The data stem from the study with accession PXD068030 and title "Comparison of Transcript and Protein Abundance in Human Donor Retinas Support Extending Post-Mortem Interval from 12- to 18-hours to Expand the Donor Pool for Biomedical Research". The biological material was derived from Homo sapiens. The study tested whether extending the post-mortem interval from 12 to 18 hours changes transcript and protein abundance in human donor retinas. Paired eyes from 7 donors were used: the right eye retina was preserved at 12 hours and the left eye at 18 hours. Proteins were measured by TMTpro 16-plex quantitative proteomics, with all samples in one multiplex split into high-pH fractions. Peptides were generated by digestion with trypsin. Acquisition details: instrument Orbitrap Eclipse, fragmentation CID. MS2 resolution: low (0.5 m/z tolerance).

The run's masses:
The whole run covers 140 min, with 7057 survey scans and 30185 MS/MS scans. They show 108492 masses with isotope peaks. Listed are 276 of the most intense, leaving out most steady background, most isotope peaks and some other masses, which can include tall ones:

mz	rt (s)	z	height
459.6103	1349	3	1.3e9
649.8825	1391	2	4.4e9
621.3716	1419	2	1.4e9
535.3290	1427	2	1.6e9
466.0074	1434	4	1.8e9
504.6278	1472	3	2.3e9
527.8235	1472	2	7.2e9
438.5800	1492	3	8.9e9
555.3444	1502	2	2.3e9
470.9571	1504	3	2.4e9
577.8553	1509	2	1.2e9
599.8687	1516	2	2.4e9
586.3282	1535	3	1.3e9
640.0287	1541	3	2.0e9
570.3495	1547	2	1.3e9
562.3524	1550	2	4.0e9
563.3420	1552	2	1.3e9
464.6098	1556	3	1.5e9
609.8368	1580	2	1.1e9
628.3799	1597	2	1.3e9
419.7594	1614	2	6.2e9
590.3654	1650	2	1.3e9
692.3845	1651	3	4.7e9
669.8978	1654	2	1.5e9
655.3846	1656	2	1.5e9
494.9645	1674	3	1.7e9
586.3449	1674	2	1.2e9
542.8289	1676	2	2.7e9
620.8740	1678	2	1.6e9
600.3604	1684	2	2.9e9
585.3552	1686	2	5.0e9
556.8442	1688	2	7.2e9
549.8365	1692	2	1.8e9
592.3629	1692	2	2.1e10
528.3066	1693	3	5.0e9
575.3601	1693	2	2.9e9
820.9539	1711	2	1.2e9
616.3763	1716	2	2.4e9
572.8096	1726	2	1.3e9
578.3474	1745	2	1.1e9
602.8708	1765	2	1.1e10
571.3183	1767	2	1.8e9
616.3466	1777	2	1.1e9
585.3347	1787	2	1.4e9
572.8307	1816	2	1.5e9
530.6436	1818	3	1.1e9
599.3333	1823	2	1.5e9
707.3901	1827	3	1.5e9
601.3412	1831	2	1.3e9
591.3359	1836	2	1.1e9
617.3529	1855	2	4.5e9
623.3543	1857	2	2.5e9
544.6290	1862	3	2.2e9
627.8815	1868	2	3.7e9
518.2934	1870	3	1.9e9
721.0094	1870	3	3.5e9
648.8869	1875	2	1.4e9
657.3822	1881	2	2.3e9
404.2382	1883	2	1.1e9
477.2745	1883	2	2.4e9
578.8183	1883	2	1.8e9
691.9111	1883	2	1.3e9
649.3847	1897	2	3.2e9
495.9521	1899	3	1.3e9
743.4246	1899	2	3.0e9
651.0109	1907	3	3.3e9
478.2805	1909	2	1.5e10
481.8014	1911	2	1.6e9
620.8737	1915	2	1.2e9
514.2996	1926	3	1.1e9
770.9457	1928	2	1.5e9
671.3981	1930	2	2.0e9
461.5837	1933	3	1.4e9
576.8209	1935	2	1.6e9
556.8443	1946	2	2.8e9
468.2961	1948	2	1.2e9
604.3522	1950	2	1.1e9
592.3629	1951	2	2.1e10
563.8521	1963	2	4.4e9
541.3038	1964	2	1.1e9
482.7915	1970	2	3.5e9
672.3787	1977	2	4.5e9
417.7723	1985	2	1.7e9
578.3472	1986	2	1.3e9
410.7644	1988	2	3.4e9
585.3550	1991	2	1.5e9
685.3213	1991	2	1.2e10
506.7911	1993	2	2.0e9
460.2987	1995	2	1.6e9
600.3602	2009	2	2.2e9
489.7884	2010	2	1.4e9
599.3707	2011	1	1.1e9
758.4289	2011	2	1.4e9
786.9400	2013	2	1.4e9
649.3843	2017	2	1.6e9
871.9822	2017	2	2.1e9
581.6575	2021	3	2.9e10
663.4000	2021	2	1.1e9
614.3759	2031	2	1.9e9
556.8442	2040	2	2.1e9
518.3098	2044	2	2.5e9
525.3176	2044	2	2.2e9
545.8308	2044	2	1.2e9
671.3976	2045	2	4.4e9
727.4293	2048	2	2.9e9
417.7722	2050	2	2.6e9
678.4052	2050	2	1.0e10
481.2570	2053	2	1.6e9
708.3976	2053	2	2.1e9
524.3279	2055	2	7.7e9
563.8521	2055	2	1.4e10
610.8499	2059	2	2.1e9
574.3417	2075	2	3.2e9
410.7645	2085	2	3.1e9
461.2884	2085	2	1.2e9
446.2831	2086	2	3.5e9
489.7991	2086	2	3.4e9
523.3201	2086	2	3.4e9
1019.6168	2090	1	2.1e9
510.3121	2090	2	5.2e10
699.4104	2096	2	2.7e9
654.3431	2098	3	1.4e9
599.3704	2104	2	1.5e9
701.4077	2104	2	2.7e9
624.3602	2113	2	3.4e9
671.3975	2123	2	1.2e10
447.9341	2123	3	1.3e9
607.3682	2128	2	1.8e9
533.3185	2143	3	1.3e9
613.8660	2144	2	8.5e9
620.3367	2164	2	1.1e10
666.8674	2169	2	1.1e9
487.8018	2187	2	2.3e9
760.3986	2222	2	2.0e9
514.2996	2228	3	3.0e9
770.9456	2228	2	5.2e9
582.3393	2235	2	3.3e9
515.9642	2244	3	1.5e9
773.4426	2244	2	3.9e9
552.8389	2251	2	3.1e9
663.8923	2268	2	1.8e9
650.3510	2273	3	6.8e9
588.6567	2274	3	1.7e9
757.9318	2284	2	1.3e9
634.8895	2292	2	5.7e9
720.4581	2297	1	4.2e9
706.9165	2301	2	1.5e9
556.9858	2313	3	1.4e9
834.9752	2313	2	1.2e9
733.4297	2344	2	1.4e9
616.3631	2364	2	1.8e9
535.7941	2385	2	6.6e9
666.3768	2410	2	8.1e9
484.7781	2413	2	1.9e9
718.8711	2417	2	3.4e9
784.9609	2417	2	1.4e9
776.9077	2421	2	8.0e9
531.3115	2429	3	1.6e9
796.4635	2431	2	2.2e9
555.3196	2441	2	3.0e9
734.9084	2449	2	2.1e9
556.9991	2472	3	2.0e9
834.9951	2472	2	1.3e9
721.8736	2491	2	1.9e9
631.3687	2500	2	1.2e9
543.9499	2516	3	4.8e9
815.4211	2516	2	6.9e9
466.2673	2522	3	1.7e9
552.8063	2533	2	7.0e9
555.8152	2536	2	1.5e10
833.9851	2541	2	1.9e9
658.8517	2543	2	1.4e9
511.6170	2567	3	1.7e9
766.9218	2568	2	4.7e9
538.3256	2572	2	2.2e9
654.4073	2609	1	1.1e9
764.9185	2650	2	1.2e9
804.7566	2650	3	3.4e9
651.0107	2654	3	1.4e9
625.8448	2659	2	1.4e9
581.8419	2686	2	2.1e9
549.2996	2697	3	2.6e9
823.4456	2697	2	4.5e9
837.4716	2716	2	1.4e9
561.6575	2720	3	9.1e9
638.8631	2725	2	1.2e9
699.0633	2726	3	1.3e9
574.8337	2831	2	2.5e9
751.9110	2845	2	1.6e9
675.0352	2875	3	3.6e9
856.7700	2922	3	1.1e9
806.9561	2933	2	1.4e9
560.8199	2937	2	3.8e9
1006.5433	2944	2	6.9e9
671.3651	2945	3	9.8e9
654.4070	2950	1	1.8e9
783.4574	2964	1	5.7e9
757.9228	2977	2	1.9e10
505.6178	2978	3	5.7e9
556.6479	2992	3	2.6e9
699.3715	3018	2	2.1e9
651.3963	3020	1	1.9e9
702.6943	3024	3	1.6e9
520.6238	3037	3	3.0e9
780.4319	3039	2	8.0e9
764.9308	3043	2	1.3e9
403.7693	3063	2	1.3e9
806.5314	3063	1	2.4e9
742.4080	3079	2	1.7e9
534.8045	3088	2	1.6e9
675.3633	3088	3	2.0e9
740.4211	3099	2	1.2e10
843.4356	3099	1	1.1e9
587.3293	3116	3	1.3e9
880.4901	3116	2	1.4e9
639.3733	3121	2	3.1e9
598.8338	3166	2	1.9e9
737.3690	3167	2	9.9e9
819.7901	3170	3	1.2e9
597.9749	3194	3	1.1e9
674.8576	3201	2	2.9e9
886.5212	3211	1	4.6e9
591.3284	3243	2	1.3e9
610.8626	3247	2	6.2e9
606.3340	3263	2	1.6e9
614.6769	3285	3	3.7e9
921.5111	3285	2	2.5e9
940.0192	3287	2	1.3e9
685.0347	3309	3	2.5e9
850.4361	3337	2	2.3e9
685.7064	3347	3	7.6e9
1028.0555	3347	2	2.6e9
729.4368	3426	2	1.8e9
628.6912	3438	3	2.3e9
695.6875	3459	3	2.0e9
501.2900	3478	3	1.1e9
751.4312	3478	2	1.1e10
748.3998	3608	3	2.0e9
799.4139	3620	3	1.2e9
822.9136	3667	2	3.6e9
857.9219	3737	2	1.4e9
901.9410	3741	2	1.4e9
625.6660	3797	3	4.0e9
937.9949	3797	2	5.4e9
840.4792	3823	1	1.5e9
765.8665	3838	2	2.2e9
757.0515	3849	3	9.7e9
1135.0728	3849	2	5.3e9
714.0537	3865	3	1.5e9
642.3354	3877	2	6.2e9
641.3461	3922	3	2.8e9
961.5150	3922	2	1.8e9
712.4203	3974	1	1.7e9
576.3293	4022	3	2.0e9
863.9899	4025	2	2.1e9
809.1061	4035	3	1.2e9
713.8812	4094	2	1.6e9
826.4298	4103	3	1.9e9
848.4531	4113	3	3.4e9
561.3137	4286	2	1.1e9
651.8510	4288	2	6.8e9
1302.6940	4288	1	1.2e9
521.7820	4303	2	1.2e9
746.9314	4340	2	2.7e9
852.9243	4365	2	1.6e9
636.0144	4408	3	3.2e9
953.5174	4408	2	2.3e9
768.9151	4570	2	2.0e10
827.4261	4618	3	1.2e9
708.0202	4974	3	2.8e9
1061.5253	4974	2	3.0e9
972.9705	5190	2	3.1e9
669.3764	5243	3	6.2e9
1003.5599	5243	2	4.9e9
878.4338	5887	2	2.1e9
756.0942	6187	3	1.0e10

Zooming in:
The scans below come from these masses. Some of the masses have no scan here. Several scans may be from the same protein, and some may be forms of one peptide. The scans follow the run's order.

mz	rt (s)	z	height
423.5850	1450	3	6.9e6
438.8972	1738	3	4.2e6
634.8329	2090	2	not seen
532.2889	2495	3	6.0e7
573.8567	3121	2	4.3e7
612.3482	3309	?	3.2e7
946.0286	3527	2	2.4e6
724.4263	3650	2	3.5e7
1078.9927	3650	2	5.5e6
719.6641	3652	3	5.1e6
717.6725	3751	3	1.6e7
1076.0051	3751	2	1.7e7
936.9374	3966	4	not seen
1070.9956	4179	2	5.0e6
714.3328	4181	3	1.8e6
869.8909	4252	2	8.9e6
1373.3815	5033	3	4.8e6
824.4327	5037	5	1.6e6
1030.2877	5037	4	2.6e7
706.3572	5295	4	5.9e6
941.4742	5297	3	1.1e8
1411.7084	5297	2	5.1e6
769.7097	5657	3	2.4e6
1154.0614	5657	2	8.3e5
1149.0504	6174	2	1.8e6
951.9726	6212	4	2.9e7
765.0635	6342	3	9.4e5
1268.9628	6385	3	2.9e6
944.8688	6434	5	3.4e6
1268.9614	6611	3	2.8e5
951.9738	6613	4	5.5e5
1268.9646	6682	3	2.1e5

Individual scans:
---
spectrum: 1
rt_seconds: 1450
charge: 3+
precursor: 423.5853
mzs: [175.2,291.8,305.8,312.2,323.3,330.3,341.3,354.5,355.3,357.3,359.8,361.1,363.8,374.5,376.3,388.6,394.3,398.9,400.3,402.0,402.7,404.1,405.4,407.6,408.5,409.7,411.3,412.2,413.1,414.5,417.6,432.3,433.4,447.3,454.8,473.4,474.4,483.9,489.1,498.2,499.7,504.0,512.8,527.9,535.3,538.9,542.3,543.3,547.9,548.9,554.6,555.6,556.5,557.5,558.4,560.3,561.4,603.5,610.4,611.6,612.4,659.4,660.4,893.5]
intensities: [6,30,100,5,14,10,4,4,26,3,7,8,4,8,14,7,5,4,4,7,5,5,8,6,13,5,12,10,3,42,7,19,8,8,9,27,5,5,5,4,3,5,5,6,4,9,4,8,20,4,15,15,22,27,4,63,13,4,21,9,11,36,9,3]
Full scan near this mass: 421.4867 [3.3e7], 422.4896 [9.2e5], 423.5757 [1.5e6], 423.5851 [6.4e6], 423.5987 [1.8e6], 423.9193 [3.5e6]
Ions assigned:
y1 +R	175.2
y3 +SV	361.1
y4 +A	432.3
y5 +Q	560.3
y6 +V	659.4
y6²⁺	330.3
y7²⁺ +H	398.9
y8 +P	893.5
y8²⁺	447.3
b1 +[+304.2071]-A	376.3
b2 +P	473.4
b3 +H	610.4
b3²⁺	305.8
b4²⁺ +V	355.3
b6²⁺ +QA	454.8
b8²⁺ +SV	547.9
y5-H2O	542.3
y5-NH3	543.3
b8-H2O²⁺	538.9
y4 M+1	433.4
b2 M+1	474.4
y5 M+1	561.4
y6 M+1	660.4
Hits:
#1 [+304.2071]-APHVQASVR, 99%

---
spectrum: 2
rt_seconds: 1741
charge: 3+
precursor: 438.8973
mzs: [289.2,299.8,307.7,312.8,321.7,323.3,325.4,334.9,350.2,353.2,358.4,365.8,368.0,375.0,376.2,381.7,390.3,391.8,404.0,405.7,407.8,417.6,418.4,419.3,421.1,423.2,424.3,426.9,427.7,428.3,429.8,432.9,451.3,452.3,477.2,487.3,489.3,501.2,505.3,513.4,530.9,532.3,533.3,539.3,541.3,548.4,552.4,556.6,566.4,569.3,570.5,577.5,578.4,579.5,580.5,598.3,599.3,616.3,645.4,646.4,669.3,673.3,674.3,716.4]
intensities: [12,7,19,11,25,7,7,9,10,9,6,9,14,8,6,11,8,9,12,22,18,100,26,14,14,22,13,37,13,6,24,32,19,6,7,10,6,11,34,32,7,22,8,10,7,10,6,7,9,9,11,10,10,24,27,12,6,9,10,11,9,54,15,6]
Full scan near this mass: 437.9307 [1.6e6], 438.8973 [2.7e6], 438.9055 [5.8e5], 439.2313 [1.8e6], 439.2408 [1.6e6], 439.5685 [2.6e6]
Ions assigned:
y3 +YYR	501.2
y4 +D	616.3
y5 +G	673.3
y6²⁺ +H	405.7
b2 +[+304.2071]-LS	505.3
b4²⁺ +HG	350.2
b5²⁺ +D	407.8
b6²⁺ +Y	489.3
b2-H2O	487.3
a1	390.3
precursor-H2O³⁺	432.9
y5 M+1	674.3
Hits:
#1 [+304.2071]-LSHGDYYR, 99%

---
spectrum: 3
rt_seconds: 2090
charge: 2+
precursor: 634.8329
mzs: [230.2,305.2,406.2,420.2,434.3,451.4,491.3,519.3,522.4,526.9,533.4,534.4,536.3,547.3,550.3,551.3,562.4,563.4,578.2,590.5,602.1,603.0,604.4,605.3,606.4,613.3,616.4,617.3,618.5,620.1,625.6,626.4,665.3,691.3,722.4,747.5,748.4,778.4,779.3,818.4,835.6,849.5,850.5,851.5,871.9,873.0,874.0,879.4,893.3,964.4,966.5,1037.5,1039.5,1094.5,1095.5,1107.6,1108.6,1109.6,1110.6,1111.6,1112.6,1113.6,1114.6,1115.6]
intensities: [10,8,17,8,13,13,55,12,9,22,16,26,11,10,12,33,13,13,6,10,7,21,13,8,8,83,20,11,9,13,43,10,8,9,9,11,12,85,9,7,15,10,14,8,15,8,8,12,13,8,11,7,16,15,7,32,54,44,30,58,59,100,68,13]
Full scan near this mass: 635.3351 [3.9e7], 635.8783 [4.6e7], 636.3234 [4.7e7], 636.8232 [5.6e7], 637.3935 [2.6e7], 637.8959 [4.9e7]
Ions assigned:
y6	578.2
y7 +S	665.3
y8 +L	778.4
y9 +D	893.3
b2 +[+304.2071]-AD	491.3
b3 +L	604.4
b4 +S	691.3
b5 +G	748.4
b6 +M	879.4
b7 +S	966.5
b9 +GA	1094.5
precursor-H2O²⁺	625.6
y8 M+1	779.3
b9 M+1	1095.5
Hits:
#1 [+304.2071]-ADLSGMSGAR, 98%

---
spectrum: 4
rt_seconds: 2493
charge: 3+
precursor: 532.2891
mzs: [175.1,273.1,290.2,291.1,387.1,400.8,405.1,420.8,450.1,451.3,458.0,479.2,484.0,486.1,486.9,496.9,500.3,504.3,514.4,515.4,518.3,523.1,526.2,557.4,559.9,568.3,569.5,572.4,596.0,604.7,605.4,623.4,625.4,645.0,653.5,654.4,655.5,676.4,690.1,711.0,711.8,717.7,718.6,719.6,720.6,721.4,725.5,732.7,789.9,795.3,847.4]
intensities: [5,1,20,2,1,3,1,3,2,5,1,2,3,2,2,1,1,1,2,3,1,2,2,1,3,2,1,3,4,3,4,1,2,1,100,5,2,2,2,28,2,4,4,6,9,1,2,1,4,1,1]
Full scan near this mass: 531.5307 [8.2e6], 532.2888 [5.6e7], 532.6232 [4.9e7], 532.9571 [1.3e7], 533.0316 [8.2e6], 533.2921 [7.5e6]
Ions assigned:
y1 +R	175.1
y2 +D	290.2
b4²⁺	400.8
b6²⁺ +NL	514.4
b7²⁺ +Y	596.0
b8²⁺ +N[+0.9840]	653.5
b9²⁺ +D	711.0
Hits:
#1 [+304.2071]-RLPENLYN[+0.9840]DR, 99%

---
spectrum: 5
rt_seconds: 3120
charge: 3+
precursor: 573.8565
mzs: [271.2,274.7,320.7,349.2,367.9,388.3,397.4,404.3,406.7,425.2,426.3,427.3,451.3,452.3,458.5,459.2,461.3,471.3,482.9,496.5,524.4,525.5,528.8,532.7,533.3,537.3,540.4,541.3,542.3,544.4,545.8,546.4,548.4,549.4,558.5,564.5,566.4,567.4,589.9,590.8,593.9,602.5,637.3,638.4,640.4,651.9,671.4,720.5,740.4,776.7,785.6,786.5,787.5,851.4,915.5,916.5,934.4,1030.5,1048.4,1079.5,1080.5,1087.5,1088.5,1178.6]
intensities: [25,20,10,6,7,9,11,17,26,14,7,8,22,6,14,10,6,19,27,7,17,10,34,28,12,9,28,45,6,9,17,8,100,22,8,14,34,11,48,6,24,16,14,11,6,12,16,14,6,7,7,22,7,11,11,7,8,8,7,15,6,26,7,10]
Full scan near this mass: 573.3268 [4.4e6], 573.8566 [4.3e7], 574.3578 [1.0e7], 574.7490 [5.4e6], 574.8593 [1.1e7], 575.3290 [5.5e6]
Ions assigned: no assignments
Hits: no confident match

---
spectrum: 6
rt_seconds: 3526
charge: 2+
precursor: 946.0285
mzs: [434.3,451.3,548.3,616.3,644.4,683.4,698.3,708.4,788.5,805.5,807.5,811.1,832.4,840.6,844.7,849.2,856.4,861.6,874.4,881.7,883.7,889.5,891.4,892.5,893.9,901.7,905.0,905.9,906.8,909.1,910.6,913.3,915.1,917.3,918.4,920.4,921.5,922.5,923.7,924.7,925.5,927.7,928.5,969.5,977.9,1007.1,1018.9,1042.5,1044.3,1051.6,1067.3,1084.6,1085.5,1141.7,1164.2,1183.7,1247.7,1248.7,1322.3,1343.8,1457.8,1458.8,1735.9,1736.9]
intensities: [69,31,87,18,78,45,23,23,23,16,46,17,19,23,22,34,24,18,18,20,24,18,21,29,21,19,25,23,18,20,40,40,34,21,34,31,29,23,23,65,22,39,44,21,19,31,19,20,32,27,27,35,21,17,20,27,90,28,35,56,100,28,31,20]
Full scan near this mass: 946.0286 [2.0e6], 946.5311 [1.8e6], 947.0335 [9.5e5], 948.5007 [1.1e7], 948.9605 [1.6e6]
Ions assigned:
y1 +K[+304.2071]	451.3
y2 +P	548.3
y3 +C[+57.0215]	708.4
y4 +V	807.5
y5 +D	922.5
y6 +E	1051.6
y8 +PV	1247.7
y10 +PL	1457.8
b1 +[+304.2071]-E	434.3
b3 +PL	644.4
b5 +PV	840.6
b6 +E	969.5
b7 +D	1084.6
b8 +V	1183.7
b9 +C[+57.0215]	1343.8
b7 M+1	1085.5
y8 M+1	1248.7
y10 M+1	1458.8
Hits:
#1 [+304.2071]-EPLPVEDVC[+57.0215]PK[+304.2071], 99%

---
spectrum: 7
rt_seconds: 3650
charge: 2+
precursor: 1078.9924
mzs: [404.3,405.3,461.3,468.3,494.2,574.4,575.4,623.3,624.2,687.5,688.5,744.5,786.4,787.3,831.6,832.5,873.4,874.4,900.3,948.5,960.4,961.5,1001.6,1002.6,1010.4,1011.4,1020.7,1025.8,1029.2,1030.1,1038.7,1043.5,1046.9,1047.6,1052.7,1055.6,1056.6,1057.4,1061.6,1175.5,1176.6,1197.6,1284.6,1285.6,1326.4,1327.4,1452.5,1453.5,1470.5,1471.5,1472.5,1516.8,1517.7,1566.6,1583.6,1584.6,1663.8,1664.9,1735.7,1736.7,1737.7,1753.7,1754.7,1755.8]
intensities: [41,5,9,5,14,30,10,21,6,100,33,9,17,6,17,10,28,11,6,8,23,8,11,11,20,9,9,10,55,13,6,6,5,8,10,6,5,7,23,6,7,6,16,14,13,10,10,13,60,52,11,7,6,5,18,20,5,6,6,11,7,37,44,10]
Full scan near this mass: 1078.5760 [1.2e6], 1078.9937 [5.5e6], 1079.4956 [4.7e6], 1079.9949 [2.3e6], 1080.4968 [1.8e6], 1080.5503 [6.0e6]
Ions assigned:
y4	494.2
y5 +E	623.3
y6 +Y	786.4
y7 +S	873.4
y8 +S	960.4
y10 +TN	1175.5
y11 +C[+47.9847]	1326.4
y13 +GS	1470.5
y14 +I	1583.6
y16 +GL	1753.7
b1 +[+304.2071]-V	404.3
b2 +G	461.3
b3 +L	574.4
b4 +I	687.5
b5 +G	744.5
b6 +S	831.6
b9 +C[+47.9847]TN	1197.6
b10 +S	1284.6
b13 +SYE	1663.8
y9-NH3	1057.4
y13-H2O	1452.5
y13-NH3	1453.5
y14-NH3	1566.6
y16-H2O	1735.7
y16-NH3	1736.7
b12-H2O	1516.8
a8	1055.6
b1 M+1	405.3
b3 M+1	575.4
y5 M+1	624.2
b4 M+1	688.5
y6 M+1	787.3
b6 M+1	832.5
y7 M+1	874.4
y8 M+1	961.5
b10 M+1	1285.6
y11 M+1	1327.4
y13 M+1	1471.5
y14 M+1	1584.6
b13 M+1	1664.9
y16-NH3 M+1	1737.7
y16 M+1	1754.7
Hits:
#1 [+304.2071]-VGLIGSC[+47.9847]TNSSYEDM[+15.9949]GR, 90%

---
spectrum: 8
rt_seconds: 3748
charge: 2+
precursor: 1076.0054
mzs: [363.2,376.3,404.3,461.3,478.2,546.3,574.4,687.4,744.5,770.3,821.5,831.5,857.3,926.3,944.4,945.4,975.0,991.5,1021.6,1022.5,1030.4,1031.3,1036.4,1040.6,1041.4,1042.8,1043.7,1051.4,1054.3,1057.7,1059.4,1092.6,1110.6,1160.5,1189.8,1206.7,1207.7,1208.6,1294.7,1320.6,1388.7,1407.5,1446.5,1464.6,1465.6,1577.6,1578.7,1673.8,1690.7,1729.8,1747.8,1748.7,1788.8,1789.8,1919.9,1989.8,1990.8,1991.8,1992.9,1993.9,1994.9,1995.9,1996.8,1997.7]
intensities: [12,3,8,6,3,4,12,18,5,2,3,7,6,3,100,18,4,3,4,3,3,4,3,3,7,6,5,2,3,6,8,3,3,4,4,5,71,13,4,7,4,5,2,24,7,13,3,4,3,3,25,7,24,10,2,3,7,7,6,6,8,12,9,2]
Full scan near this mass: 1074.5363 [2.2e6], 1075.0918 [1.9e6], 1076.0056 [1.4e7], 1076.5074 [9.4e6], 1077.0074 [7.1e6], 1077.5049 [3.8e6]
Relative to scan 7, this peptide measures about 5.97 Da lighter. Shared peaks include scan 7's b1, b2, b3, b4, b5 and b6. Shifted by that mass: scan 7's y11 to 1320.6, y13 to 1464.6, y14 to 1577.6, y16 to 1747.8.
Ions assigned:
y3 +MGR	363.2
y4 +D	478.2
y6 +YE	770.3
y7 +S	857.3
y8 +S	944.4
y9 +N[+0.9840]	1059.4
y10 +T	1160.5
y11 +C[+57.0215]	1320.6
y12 +S	1407.5
y13 +G	1464.6
y14 +I	1577.6
y15 +L	1690.7
y16 +G	1747.8
b1 +[+304.2071]-V	404.3
b2 +G	461.3
b3 +L	574.4
b4 +I	687.4
b5 +G	744.5
b6 +S	831.5
b7 +C[+57.0215]	991.5
b8 +T	1092.6
b9 +N[+0.9840]	1207.7
b10 +S	1294.7
b13 +SYE	1673.8
b14 +D	1788.8
b15 +M	1919.9
y8-H2O	926.3
y9-H2O	1041.4
y13-H2O	1446.5
y16-H2O	1729.8
b9-H2O	1189.8
a1	376.3
a3	546.3
y8 M+1	945.4
b9 M+1	1208.6
y13 M+1	1465.6
y14 M+1	1578.7
y16 M+1	1748.7
b14 M+1	1789.8
Hits:
#1 [+304.2071]-VGLIGSC[+57.0215]TN[+0.9840]SSYEDMGR, 99%

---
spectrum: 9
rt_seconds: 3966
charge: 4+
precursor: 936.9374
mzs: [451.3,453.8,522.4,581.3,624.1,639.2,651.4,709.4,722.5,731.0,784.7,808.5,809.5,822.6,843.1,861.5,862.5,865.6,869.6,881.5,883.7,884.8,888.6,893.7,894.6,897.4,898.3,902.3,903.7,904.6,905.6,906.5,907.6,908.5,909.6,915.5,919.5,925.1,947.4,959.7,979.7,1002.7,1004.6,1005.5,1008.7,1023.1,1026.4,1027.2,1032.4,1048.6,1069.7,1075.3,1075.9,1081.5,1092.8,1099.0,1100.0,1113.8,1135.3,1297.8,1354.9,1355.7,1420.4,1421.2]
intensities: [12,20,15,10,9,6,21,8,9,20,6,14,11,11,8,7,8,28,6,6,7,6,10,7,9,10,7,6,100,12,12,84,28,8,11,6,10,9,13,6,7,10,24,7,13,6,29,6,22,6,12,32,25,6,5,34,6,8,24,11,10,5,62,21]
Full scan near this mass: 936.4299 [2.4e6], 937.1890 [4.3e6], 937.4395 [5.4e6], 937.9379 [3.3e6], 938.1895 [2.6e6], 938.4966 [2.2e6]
Ions assigned:
y1 +K[+304.2071]	451.3
y2 +A	522.4
y3 +E	651.4
y4 +A	722.5
y6 +PS	906.5
y6²⁺	453.8
y13²⁺	869.6
b5	893.7
b8²⁺ +SHE	624.1
b10²⁺ +VD	731.0
b12²⁺ +SH	843.1
b14²⁺ +YC[+57.0215]	1004.6
b18³⁺	822.6
b19²⁺ +E	1297.8
b20²⁺ +N	1354.9
b20³⁺	903.7
b21²⁺ +M	1420.4
b21³⁺	947.4
b23³⁺ +PS	1008.7
b25³⁺ +AE	1075.3
b26³⁺ +A	1099.0
y6-H2O	888.6
b13-H2O²⁺	915.5
y6 M+1	907.6
Hits:
#1 [+304.2071]-SLEC[+57.0215]VSHEVDSHYC[+57.0215]PSC[+57.0215]LENMPSAEAK[+304.2071], 99%

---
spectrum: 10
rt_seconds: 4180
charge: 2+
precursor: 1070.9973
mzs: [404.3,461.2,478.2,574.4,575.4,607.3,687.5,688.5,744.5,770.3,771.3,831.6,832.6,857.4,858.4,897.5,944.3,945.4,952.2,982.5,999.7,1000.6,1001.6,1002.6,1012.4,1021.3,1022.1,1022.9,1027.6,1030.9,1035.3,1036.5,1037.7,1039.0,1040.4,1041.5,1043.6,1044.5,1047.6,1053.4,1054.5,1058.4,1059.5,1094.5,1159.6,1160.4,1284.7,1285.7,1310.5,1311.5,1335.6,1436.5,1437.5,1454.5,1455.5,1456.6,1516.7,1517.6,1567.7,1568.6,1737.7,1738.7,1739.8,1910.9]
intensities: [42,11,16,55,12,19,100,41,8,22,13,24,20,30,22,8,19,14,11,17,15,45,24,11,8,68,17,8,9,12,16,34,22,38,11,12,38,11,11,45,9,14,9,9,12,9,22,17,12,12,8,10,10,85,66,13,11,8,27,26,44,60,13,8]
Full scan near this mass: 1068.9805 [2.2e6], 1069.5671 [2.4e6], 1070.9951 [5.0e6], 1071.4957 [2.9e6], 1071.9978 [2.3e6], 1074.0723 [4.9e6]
Compared with scan 7, this peptide measures about 15.99 Da lighter. Shared peaks include that scan's b1, b3, b4, b5, b6 and b10. Moved by the same mass: that scan's y4 to 478.2, y5 to 607.3, y6 to 770.3, y7 to 857.4, y8 to 944.3.
Ions assigned:
y4	478.2
y5 +E	607.3
y6 +Y	770.3
y7 +S	857.4
y8 +S	944.3
y9 +N	1058.4
y10 +T	1159.6
y11 +C[+47.9847]	1310.5
y13 +GS	1454.5
y14 +I	1567.7
y16 +GL	1737.7
b1 +[+304.2071]-V	404.3
b3 +GL	574.4
b4 +I	687.5
b5 +G	744.5
b6 +S	831.6
b7 +C[+47.9847]	982.5
b10 +TNS	1284.7
y9-H2O	1040.4
y9-NH3	1041.5
y13-H2O	1436.5
b12-H2O	1516.7
b2 or y4-NH3	461.2
b3 M+1	575.4
b4 M+1	688.5
y6 M+1	771.3
y8 M+1	945.4
y9 M+1	1059.5
y10 M+1	1160.4
b10 M+1	1285.7
y13 M+1	1455.5
y14 M+1	1568.6
Hits:
#1 [+304.2071]-VGLIGSC[+47.9847]TNSSYEDMGR, 90%

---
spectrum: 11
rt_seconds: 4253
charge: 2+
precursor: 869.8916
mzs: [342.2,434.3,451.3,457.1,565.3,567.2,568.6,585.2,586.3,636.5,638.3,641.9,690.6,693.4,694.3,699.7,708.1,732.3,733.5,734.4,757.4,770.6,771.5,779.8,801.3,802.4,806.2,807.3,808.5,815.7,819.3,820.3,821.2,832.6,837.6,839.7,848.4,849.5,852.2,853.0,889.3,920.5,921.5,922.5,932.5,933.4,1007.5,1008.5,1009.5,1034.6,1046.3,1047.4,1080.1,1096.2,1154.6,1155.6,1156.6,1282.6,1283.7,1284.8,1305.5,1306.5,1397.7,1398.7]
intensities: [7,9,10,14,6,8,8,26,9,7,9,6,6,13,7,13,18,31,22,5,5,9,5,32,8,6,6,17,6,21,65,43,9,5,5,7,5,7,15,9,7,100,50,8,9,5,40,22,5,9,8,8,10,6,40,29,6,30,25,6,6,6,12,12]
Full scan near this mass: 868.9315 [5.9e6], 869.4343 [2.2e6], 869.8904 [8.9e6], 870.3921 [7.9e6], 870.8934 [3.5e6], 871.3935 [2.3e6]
Ions assigned:
y2 +C[+57.0215]Y	342.2
y3 +D	457.1
y4 +Q	585.2
y5 +F	732.3
y6 +S	819.3
y7 +L	932.5
y8 +N	1046.3
y10 +MQ	1305.5
b1 +[+304.2071]-E	434.3
b2 +M	565.3
b3 +Q	693.4
b4 +N	807.3
b5 +L	920.5
b6 +S	1007.5
b7 +F	1154.6
b8 +Q	1282.6
b9 +D	1397.7
y4-H2O	567.2
y6-H2O	801.3
y4 M+1	586.3
b3 M+1	694.3
b4 M+1	808.5
y6 M+1	820.3
b5 M+1	921.5
y7 M+1	933.4
b6 M+1	1008.5
b7 M+1	1155.6
b8 M+1	1283.7
b9 M+1	1398.7
Hits:
#1 [+304.2071]-EMQNLSFQDC[+57.0215]Y, 99%

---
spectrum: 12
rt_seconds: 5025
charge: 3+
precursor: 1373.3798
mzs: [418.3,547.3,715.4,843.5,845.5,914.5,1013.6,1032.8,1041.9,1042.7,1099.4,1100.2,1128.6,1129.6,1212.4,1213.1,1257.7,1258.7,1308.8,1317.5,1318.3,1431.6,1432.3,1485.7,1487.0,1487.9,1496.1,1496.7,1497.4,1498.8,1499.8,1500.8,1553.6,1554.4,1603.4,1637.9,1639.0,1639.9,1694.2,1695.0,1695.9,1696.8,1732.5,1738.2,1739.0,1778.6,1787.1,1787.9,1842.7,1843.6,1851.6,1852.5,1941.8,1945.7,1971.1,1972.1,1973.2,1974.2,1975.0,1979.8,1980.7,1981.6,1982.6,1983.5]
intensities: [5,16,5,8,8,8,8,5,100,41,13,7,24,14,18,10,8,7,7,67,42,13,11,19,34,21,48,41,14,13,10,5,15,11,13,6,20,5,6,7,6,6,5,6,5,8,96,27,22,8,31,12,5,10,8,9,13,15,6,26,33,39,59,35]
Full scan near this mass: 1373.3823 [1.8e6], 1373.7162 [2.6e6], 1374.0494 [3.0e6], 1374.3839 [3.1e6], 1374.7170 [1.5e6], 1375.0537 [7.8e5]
Ions assigned:
y7	845.5
y13	1498.8
y17²⁺	1041.9
y18²⁺ +D	1099.4
y20²⁺ +PE	1212.4
y22²⁺ +PL	1317.5
y24²⁺ +VE	1431.6
y25²⁺ +E	1496.1
y26²⁺ +D	1553.6
b1 +[+304.2071]-I	418.3
b2 +E	547.3
b4 +PA	715.4
b5 +Q	843.5
b6 +A	914.5
b7 +V	1013.6
b8 +D	1128.6
b9 +E	1257.7
b11 +VE	1485.7
y17-H2O²⁺	1032.8
y25-H2O²⁺	1487.0
b8 M+1	1129.6
b9 M+1	1258.7
y13 M+1	1499.8
Hits:
#1 [+304.2071]-IEPAQAVDEVEPLPEDYYTRPVNLTEVTTLQQR, 99%

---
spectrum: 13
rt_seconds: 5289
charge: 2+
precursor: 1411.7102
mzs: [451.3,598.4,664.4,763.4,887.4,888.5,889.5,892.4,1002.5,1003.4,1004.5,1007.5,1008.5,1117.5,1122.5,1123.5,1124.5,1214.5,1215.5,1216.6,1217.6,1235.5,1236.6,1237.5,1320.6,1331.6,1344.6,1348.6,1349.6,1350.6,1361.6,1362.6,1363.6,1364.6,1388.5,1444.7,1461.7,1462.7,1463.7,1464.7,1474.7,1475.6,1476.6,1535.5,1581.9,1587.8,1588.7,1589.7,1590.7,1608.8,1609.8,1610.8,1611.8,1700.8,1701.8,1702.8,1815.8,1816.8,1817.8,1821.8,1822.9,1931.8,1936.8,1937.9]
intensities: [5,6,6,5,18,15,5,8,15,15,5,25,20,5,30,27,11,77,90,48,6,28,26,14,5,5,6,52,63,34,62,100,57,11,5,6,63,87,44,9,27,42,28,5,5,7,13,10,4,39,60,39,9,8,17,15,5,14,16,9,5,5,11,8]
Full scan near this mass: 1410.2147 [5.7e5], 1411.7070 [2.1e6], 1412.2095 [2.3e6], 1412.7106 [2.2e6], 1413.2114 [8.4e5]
Ions assigned:
y1 +K[+304.2071]	451.3
y2 +F	598.4
y4 +C[+57.0215]E	887.4
y5 +D	1002.5
y6 +D	1117.5
y7 +P	1214.5
y8 +F	1361.6
y9 +I	1474.7
y10 +I	1587.8
y11 +L	1700.8
y12 +D	1815.8
b4	664.4
b5 +V	763.4
b6 +E	892.4
b7 +D	1007.5
b8 +D	1122.5
b9 +L	1235.5
b10 +I	1348.6
b11 +I	1461.7
b12 +F	1608.8
y8-NH3	1344.6
b10-NH3	1331.6
b11-NH3	1444.7
a10	1320.6
b7 M+1	1008.5
b9 M+1	1236.6
Hits:
#1 [+304.2071]-TSGNVEDDLIIFPDDC[+57.0215]EFK[+304.2071], 99%

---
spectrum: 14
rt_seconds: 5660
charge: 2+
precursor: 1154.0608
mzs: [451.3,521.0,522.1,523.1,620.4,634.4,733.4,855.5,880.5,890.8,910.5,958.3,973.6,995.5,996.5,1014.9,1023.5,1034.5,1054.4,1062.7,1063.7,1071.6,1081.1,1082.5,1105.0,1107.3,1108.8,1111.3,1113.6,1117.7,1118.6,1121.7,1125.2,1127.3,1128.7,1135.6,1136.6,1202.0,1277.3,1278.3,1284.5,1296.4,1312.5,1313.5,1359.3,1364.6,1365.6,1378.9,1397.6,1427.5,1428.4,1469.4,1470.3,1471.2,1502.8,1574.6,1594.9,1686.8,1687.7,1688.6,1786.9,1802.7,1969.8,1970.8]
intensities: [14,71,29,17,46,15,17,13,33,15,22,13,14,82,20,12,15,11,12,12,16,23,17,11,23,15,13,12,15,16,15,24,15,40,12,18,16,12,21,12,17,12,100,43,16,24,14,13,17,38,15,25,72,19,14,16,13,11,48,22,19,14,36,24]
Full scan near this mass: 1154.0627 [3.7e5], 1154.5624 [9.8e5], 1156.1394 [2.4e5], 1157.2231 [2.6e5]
Ions assigned:
y7	910.5
y8 +I	1023.5
y10 +C[+57.0215]E	1312.5
y11 +N[+0.9840]	1427.5
y12 +F	1574.6
y13 +L	1687.7
y14 +D	1802.7
y15²⁺ +L	958.3
b3 +[+304.2071]-SLD	620.4
b4 +L	733.4
b5 +F	880.5
b6 +N[+0.9840]	995.5
b8 +C[+57.0215]E	1284.5
b9 +I	1397.6
b14	1969.8
b6 M+1	996.5
y10 M+1	1313.5
y11 M+1	1428.4
y13 M+1	1688.6
b14 M+1	1970.8
Hits:
#1 [+304.2071]-SLDLFN[+0.9840]C[+57.0215]EITNLEDYR, 99%

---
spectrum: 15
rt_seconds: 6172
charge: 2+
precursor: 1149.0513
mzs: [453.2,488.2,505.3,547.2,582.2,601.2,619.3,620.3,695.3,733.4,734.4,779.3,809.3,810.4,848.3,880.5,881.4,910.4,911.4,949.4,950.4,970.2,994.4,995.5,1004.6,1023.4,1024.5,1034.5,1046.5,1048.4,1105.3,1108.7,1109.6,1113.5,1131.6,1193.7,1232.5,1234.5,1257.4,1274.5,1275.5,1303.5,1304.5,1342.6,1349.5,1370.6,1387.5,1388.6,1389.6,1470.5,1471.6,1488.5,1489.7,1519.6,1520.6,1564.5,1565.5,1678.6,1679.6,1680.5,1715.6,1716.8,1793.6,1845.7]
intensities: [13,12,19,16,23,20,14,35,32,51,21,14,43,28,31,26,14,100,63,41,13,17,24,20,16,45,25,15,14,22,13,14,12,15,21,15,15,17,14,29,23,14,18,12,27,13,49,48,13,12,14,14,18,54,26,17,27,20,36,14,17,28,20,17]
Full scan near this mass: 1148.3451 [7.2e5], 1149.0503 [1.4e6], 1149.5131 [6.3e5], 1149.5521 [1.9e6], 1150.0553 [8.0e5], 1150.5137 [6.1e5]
Compared with scan 14, this peptide measures about 10.02 Da lighter. Shared peaks include that scan's b3, b4, b5, y7 and y8. Shifted by that mass: scan 14's b8 to 1274.5, b9 to 1387.5, y12 to 1564.5.
Ions assigned:
y3 +DYR	453.2
y4 +E	582.2
y5 +L	695.3
y6 +N	809.3
y7 +T	910.4
y8 +I	1023.4
y10 +C[+47.9847]E	1303.5
y12 +FN	1564.5
b2 +[+304.2071]-SL	505.3
b3 +D	620.3
b4 +L	733.4
b5 +F	880.5
b6 +N	994.4
b8 +C[+47.9847]E	1274.5
b9 +I	1387.5
b10 +T	1488.5
b9-NH3	1370.6
b10-NH3	1471.6
b4 M+1	734.4
y6 M+1	810.4
b5 M+1	881.4
y7 M+1	911.4
y8 M+1	1024.5
b8 M+1	1275.5
b9 M+1	1388.6
Hits:
#1 [+304.2071]-SLDLFNC[+47.9847]EITNLEDYR, 90%

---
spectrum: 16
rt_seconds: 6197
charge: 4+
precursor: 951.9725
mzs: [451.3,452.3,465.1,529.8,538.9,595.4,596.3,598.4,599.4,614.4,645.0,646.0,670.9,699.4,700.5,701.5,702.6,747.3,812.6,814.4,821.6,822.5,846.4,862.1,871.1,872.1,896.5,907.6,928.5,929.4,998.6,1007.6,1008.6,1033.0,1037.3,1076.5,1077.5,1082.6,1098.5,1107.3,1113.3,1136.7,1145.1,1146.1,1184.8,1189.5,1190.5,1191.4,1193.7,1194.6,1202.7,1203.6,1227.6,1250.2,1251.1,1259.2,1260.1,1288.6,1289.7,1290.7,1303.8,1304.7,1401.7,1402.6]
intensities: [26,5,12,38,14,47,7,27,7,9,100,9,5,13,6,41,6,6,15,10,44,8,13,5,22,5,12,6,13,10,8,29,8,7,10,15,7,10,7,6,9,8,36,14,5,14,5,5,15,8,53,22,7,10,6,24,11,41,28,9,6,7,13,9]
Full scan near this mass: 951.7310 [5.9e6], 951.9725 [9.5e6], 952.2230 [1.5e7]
Ions assigned:
y1 +K[+304.2071]	451.3
y2 +F	598.4
y3 +T	699.4
y4 +D	814.4
y5 +N	928.5
y7 +GL	1098.5
y8 +E	1227.6
y8²⁺	614.4
y9²⁺ +I	670.9
y12²⁺ +N[+0.9840]GE	821.6
y13²⁺ +V	871.1
y15²⁺ +LC[+57.0215]	1007.6
y17²⁺ +N[+0.9840]C[+57.0215]	1145.1
y18²⁺ +D	1202.7
y19²⁺ +L	1259.2
b4	747.3
b5 +V	846.4
b7 +TE	1076.5
b7²⁺	538.9
b8 +L	1189.5
b8²⁺	595.4
b9 +V	1288.6
b9²⁺	645.0
b10 +L	1401.7
b10²⁺	701.5
b13²⁺ +DN[+0.9840]C[+57.0215]	896.5
b15²⁺ +LC[+57.0215]	1033.0
b16²⁺ +V	1082.6
y19-H2O²⁺	1250.2
y1 M+1	452.3
y2 M+1	599.4
y3 M+1	700.5
b7 M+1	1077.5
b8 M+1	1190.5
b10 M+1	1402.6
Hits:
#1 [+304.2071]-SPEEVTELVLDN[+0.9840]C[+57.0215]LC[+57.0215]VN[+0.9840]GEIEGLNDTFK[+304.2071], 95%

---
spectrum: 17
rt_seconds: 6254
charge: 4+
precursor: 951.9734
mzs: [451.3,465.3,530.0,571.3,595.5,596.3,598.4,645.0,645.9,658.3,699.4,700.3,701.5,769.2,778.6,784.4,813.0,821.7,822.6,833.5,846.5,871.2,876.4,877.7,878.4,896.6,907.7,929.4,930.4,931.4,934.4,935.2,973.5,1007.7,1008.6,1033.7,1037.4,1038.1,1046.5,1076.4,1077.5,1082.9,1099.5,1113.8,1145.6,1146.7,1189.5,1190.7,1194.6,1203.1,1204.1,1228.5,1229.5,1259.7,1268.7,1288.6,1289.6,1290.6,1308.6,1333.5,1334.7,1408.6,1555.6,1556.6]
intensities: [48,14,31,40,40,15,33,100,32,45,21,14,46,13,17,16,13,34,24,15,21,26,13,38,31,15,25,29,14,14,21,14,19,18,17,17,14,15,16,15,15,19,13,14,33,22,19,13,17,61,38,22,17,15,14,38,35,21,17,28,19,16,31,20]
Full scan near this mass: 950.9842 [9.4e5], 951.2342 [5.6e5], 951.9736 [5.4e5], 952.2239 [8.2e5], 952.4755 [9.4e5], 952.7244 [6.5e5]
The same precursor as scan 16. A modification may sit on another residue here, which would move the fragments between the two sites. The peaks in common include that scan's b7, b8, b8²⁺, b9, b10²⁺, y1, y2 and y3.
Ions assigned:
y1 +K[+304.2071]	451.3
y2 +F	598.4
y3 +T	699.4
y5 +N[+0.9840]D	929.4
y5²⁺	465.3
y7 +GL	1099.5
y8 +E	1228.5
y20²⁺	1308.6
b5	846.5
b7 +TE	1076.4
b8 +L	1189.5
b8²⁺	595.5
b9 +V	1288.6
b10²⁺ +L	701.5
y5 M+1	930.4
b8 M+1	1190.7
y8 M+1	1229.5
b9 M+1	1289.6
Hits:
#1 [+304.2071]-SPEEVTELVLDNC[+57.0215]LC[+57.0215]VN[+0.9840]GEIEGLN[+0.9840]DTFK[+304.2071], 50%
#2 [+304.2071]-SPEEVTELVLDN[+0.9840]C[+57.0215]LC[+57.0215]VNGEIEGLN[+0.9840]DTFK[+304.2071], 30%
#3 [+304.2071]-SPEEVTELVLDN[+0.9840]C[+57.0215]LC[+57.0215]VN[+0.9840]GEIEGLNDTFK[+304.2071], 5%
The fragments leave the site open.

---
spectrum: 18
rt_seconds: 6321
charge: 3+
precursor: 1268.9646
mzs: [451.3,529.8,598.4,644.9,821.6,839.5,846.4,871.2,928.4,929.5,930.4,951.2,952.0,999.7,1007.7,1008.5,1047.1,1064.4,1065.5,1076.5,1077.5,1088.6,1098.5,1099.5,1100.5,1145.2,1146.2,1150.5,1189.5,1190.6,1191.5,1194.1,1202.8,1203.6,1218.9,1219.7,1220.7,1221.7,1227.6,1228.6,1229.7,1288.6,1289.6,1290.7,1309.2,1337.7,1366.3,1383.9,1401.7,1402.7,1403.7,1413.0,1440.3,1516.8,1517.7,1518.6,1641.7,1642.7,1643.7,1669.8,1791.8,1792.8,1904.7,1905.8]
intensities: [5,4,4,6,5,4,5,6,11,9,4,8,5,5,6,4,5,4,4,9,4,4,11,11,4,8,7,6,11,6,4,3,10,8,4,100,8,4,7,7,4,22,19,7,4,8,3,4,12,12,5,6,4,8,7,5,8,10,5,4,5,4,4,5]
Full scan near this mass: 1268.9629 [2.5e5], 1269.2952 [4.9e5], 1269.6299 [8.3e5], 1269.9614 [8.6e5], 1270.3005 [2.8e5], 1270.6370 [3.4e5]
Same neutral mass as scan 16, in a different charge state, but 2 min later. The peaks in common include scan 16's y1, y2, y5, y7, y8, y15²⁺, y17²⁺ and y18²⁺.
Ions assigned:
y1 +K[+304.2071]	451.3
y2 +F	598.4
y5 +NDT	928.4
y7 +GL	1098.5
y8 +E	1227.6
y12	1641.7
y14²⁺ +C[+57.0215]V	951.2
y15²⁺ +L	1007.7
y17²⁺ +N[+0.9840]C[+57.0215]	1145.2
y18²⁺ +D	1202.8
b5	846.4
b7 +TE	1076.5
b8 +L	1189.5
b9 +V	1288.6
b10 +L	1401.7
b11 +D	1516.8
b13 +N[+0.9840]C[+57.0215]	1791.8
b14 +L	1904.7
b7 M+1	1077.5
b8 M+1	1190.6
b10 M+1	1402.7
b11 M+1	1517.7
b13 M+1	1792.8
b14 M+1	1905.8
Hits:
#1 [+304.2071]-SPEEVTELVLDN[+0.9840]C[+57.0215]LC[+57.0215]VN[+0.9840]GEIEGLNDTFK[+304.2071], 95%

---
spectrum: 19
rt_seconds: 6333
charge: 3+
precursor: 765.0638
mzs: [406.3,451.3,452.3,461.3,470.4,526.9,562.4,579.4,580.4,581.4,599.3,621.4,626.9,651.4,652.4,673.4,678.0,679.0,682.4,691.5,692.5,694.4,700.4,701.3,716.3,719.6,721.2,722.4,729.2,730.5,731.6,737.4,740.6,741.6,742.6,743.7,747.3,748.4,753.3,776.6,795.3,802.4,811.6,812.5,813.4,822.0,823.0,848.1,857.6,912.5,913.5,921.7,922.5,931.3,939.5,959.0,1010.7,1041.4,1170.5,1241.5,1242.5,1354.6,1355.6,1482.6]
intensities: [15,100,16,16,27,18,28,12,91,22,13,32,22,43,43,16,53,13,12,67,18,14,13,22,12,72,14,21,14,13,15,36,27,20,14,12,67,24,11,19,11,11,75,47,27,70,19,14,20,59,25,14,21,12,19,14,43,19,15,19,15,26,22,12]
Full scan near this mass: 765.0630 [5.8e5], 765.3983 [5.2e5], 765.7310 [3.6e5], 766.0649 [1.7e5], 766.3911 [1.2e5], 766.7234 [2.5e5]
Ions assigned:
y1 +K[+304.2071]	451.3
y2 +E	580.4
y3 +A	651.4
y4 +C[+57.0215]	811.6
y4²⁺	406.3
y5 +Q	939.5
y6²⁺ +I	526.9
y8²⁺ +EA	626.9
y9²⁺ +E	691.5
y12²⁺ +TLV	848.1
y15²⁺ +PVE	1010.7
b5	599.3
b6 +T	700.4
b9 +LVE	1041.4
b10 +E	1170.5
b11 +A	1241.5
b11²⁺	621.4
b12 +I	1354.6
b12²⁺	678.0
b13 +Q	1482.6
b14²⁺ +C[+57.0215]	822.0
b15²⁺ +A	857.6
b7-H2O	795.3
y5²⁺ or b4	470.4
y9-H2O²⁺ or b6-H2O	682.4
b8 or y13²⁺	912.5
y1 M+1	452.3
y2 M+1	581.4
y4 M+1	812.5
b11 M+1	1242.5
b12 M+1	1355.6
Hits:
#1 IC[+57.0215]PVETLVEEAIQC[+57.0215]AEK[+304.2071], 99%

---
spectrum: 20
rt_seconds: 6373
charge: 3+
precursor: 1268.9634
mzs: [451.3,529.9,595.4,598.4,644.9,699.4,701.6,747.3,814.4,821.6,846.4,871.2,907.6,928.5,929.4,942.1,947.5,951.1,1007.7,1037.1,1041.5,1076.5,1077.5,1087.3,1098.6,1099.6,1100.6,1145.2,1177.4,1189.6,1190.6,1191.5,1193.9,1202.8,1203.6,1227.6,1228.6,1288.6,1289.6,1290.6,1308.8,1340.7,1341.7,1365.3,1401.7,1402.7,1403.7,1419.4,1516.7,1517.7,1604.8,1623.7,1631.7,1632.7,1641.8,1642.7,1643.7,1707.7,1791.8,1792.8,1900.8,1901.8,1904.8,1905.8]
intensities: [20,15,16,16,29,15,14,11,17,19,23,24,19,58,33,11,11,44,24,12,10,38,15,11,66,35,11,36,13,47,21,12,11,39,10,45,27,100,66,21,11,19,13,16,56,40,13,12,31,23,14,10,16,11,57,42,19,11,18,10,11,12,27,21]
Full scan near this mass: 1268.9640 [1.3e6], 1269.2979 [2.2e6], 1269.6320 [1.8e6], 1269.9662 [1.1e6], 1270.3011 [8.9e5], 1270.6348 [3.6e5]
Same precursor as scan 18. Recurring here: that scan's y5, y7, y8, y12, y14²⁺, y15²⁺, y17²⁺ and y18²⁺.
Ions assigned:
y1 +K[+304.2071]	451.3
y2 +F	598.4
y3 +T	699.4
y4 +D	814.4
y5 +N	928.5
y6 +L	1041.5
y7 +G	1098.6
y8 +E	1227.6
y9 +I	1340.7
y12 +N[+0.9840]GE	1641.8
y12²⁺	821.6
y14 +C[+57.0215]V	1900.8
y14²⁺	951.1
y15²⁺ +L	1007.7
y16²⁺ +C[+57.0215]	1087.3
y17²⁺ +N[+0.9840]	1145.2
y18²⁺ +D	1202.8
y20²⁺ +VL	1308.8
y21²⁺ +L	1365.3
y27²⁺	1707.7
b4	747.3
b5 +V	846.4
b6 +T	947.5
b7 +E	1076.5
b8 +L	1189.6
b8²⁺	595.4
b9 +V	1288.6
b9²⁺	644.9
b10 +L	1401.7
b10²⁺	701.6
b11 +D	1516.7
b12 +N[+0.9840]	1631.7
b13 +C[+57.0215]	1791.8
b14 +L	1904.8
y12-H2O	1623.7
y14-H2O²⁺	942.1
y5 M+1	929.4
b7 M+1	1077.5
y7 M+1	1099.6
b8 M+1	1190.6
y8 M+1	1228.6
y9 M+1	1341.7
b10 M+1	1402.7
b11 M+1	1517.7
b12 M+1	1632.7
y12 M+1	1642.7
b13 M+1	1792.8
y14 M+1	1901.8
b14 M+1	1905.8
Hits:
#1 [+304.2071]-SPEEVTELVLDN[+0.9840]C[+57.0215]LC[+57.0215]VN[+0.9840]GEIEGLNDTFK[+304.2071], 98%

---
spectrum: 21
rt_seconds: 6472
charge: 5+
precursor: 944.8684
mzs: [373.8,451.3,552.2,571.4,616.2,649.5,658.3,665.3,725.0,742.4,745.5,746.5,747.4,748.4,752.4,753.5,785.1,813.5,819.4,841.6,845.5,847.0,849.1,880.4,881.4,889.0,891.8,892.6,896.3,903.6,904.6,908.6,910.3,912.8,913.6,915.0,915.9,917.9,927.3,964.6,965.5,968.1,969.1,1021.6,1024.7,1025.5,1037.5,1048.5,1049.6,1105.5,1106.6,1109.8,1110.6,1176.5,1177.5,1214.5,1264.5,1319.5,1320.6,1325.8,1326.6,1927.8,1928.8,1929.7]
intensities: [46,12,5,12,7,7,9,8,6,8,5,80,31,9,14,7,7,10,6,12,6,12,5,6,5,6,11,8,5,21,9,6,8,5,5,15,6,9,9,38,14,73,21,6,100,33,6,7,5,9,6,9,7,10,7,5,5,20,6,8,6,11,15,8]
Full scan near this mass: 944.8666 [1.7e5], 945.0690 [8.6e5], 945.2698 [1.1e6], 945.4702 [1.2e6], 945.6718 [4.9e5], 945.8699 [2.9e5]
Ions assigned:
y1 +K[+304.2071]	451.3
y2 +T	552.2
y3 +P	649.5
y4 +P	746.5
y4²⁺	373.8
y5 +V	845.5
y12²⁺	785.1
y13²⁺ +G	813.5
y14²⁺ +A	849.1
b8	1105.5
b10 +DV	1319.5
b13²⁺ +EED	847.0
b14²⁺ +L	903.6
b15²⁺ +E	968.1
b16²⁺ +L	1024.7
y4 M+1	747.4
b8 M+1	1106.6
b10 M+1	1320.6
Hits:
#1 [+304.2071]-GQEEGGGWDVEEDLELPPELDISPGAAGGAEDGFFVPPTK[+304.2071], 90%

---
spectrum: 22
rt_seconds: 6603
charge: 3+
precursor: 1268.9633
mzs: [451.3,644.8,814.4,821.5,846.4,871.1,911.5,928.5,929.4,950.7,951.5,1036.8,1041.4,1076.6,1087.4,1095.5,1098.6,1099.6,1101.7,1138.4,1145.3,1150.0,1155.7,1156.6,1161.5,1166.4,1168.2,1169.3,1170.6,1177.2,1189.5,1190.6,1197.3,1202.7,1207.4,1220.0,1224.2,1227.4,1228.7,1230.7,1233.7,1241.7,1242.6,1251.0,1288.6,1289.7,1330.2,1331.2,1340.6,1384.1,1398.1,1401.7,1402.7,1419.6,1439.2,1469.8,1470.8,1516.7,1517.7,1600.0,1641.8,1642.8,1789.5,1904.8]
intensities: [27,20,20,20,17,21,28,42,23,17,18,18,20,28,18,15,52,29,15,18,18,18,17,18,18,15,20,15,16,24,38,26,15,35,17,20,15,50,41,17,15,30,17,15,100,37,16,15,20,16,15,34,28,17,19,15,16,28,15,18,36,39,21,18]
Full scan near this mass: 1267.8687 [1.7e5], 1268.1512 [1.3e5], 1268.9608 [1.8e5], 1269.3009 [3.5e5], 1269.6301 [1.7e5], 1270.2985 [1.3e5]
Same precursor as scan 20, but 4 min later. Recurring here: scan 20's y8, y9, y12, y12²⁺, y14²⁺, y16²⁺, y17²⁺ and y18²⁺.
Ions assigned:
y1 +K[+304.2071]	451.3
y4 +DTF	814.4
y5 +N	928.5
y6 +L	1041.4
y7 +G	1098.6
y8 +E	1227.4
y9 +I	1340.6
y10 +E	1469.8
y12 +N[+0.9840]G	1641.8
y12²⁺	821.5
y13²⁺ +V	871.1
y14²⁺ +C[+57.0215]	951.5
y16²⁺ +C[+57.0215]L	1087.4
y17²⁺ +N[+0.9840]	1145.3
y18²⁺ +D	1202.7
b5	846.4
b7 +TE	1076.6
b8 +L	1189.5
b9 +V	1288.6
b9²⁺	644.8
b10 +L	1401.7
b11 +D	1516.7
b14 +N[+0.9840]C[+57.0215]L	1904.8
b23²⁺	1439.2
y5-NH3	911.5
b19-H2O²⁺	1224.2
y7 M+1	1099.6
b8 M+1	1190.6
b10 M+1	1402.7
y10 M+1	1470.8
b11 M+1	1517.7
y12 M+1	1642.8
Hits:
#1 [+304.2071]-SPEEVTELVLDN[+0.9840]C[+57.0215]LC[+57.0215]VN[+0.9840]GEIEGLNDTFK[+304.2071], 90%

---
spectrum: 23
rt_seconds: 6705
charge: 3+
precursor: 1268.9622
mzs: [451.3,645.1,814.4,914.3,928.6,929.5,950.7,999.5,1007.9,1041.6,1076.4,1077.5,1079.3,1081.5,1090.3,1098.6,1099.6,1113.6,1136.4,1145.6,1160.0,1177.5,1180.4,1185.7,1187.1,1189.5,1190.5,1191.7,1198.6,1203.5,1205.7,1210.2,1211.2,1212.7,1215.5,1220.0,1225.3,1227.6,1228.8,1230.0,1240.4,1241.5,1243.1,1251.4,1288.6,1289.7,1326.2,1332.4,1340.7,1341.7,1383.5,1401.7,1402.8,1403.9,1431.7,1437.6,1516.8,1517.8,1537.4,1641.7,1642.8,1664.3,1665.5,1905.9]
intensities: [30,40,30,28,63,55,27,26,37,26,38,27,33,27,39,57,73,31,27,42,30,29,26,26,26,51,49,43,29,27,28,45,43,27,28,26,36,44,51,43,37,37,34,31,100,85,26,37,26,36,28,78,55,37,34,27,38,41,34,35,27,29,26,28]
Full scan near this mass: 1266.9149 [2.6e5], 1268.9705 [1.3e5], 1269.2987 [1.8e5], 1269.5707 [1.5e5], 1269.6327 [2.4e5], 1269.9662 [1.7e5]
Same precursor as scan 22, but 2 min later. Recurring here: scan 22's y1, y4, y5, y6, y7, y8, y9 and y12.
Ions assigned:
y1 +K[+304.2071]	451.3
y4 +DTF	814.4
y5 +N	928.6
y6 +L	1041.6
y7 +G	1098.6
y8 +E	1227.6
y9 +I	1340.7
y12 +N[+0.9840]GE	1641.7
y14²⁺ +C[+57.0215]V	950.7
y15²⁺ +L	1007.9
b7	1076.4
b8 +L	1189.5
b9 +V	1288.6
b10 +L	1401.7
b11 +D	1516.8
y7-NH3	1081.5
y17-H2O²⁺ or y17-NH3²⁺	1136.4
b7 M+1	1077.5
b10 M+1	1402.8
b11 M+1	1517.8
y12 M+1	1642.8
Hits:
#1 [+304.2071]-SPEEVTELVLDN[+0.9840]C[+57.0215]LC[+57.0215]VN[+0.9840]GEIEGLNDTFK[+304.2071], 98%

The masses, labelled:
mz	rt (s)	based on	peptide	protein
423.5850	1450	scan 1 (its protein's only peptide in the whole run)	[+304.2071]-APHVQASVR	FAM8A1 (rests on one peptide)
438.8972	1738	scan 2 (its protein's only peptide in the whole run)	[+304.2071]-LSHGDYYR	ARFGEF3 (rests on one peptide)
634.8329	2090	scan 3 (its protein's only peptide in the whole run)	[+304.2071]-ADLSGMSGAR	SERPINB1 (rests on one peptide)
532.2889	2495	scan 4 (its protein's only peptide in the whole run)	[+304.2071]-RLPENLYN[+0.9840]DR	UQCRB (rests on one peptide)
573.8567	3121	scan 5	not assigned	-
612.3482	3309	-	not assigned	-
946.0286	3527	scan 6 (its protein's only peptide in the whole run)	[+304.2071]-EPLPVEDVC[+57.0215]PK[+304.2071]	AKAP1 (rests on one peptide)
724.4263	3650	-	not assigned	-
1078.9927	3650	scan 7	[+304.2071]-VGLIGSC[+47.9847]TNSSYEDM[+15.9949]GR	ACO2
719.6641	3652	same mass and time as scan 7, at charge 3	[+304.2071]-VGLIGSC[+47.9847]TNSSYEDM[+15.9949]GR	ACO2
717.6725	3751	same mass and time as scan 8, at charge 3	[+304.2071]-VGLIGSC[+57.0215]TN[+0.9840]SSYEDMGR	ACO2
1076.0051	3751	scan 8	[+304.2071]-VGLIGSC[+57.0215]TN[+0.9840]SSYEDMGR	ACO2
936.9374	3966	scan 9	[+304.2071]-SLEC[+57.0215]VSHEVDSHYC[+57.0215]PSC[+57.0215]LENMPSAEAK[+304.2071]	DCTN4
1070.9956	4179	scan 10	[+304.2071]-VGLIGSC[+47.9847]TNSSYEDMGR	ACO2
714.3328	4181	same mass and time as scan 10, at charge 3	[+304.2071]-VGLIGSC[+47.9847]TNSSYEDMGR	ACO2
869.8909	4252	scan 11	[+304.2071]-EMQNLSFQDC[+57.0215]Y	ECHS1
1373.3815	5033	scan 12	[+304.2071]-IEPAQAVDEVEPLPEDYYTRPVNLTEVTTLQQR	DCTN4
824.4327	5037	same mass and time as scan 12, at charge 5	[+304.2071]-IEPAQAVDEVEPLPEDYYTRPVNLTEVTTLQQR	DCTN4
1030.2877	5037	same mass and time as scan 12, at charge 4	[+304.2071]-IEPAQAVDEVEPLPEDYYTRPVNLTEVTTLQQR	DCTN4
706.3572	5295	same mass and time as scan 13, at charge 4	[+304.2071]-TSGNVEDDLIIFPDDC[+57.0215]EFK[+304.2071]	ADRM1
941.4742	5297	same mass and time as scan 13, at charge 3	[+304.2071]-TSGNVEDDLIIFPDDC[+57.0215]EFK[+304.2071]	ADRM1
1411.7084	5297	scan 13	[+304.2071]-TSGNVEDDLIIFPDDC[+57.0215]EFK[+304.2071]	ADRM1
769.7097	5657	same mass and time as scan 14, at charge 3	[+304.2071]-SLDLFN[+0.9840]C[+57.0215]EITNLEDYR	ANP32E
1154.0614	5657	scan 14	[+304.2071]-SLDLFN[+0.9840]C[+57.0215]EITNLEDYR	ANP32E
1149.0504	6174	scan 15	[+304.2071]-SLDLFNC[+47.9847]EITNLEDYR	ANP32E
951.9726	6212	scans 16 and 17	[+304.2071]-SPEEVTELVLDN[+0.9840]C[+57.0215]LC[+57.0215]VN[+0.9840]GEIEGLNDTFK[+304.2071]	ANP32E
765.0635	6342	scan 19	IC[+57.0215]PVETLVEEAIQC[+57.0215]AEK[+304.2071]	ECHS1
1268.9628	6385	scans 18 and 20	[+304.2071]-SPEEVTELVLDN[+0.9840]C[+57.0215]LC[+57.0215]VN[+0.9840]GEIEGLNDTFK[+304.2071]	ANP32E
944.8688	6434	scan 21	[+304.2071]-GQEEGGGWDVEEDLELPPELDISPGAAGGAEDGFFVPPTK[+304.2071]	COPA
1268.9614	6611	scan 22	[+304.2071]-SPEEVTELVLDN[+0.9840]C[+57.0215]LC[+57.0215]VN[+0.9840]GEIEGLNDTFK[+304.2071]	ANP32E
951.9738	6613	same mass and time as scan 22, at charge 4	[+304.2071]-SPEEVTELVLDN[+0.9840]C[+57.0215]LC[+57.0215]VN[+0.9840]GEIEGLNDTFK[+304.2071]	ANP32E
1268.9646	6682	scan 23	[+304.2071]-SPEEVTELVLDN[+0.9840]C[+57.0215]LC[+57.0215]VN[+0.9840]GEIEGLNDTFK[+304.2071]	ANP32E

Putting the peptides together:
- Scans 9 and 12: 2 peptides of Dynactin subunit 4 (DCTN4, Q9UJW0). These scans cover residues 38-64 and 216-248 of its 460 residues.
- Scans 11 and 19: 2 peptides of Enoyl-CoA hydratase, mitochondrial (ECHS1, P30084). These scans cover residues 102-112 and 212-228 of its 290 residues.
- Scans 14, 15, 16, 17, 18, 20, 22 and 23: 2 peptides of Acidic leucine-rich nuclear phosphoprotein 32 family member E (ANP32E, Q9BTT0). These scans cover residues 15-42 and 117-132 of its 268 residues.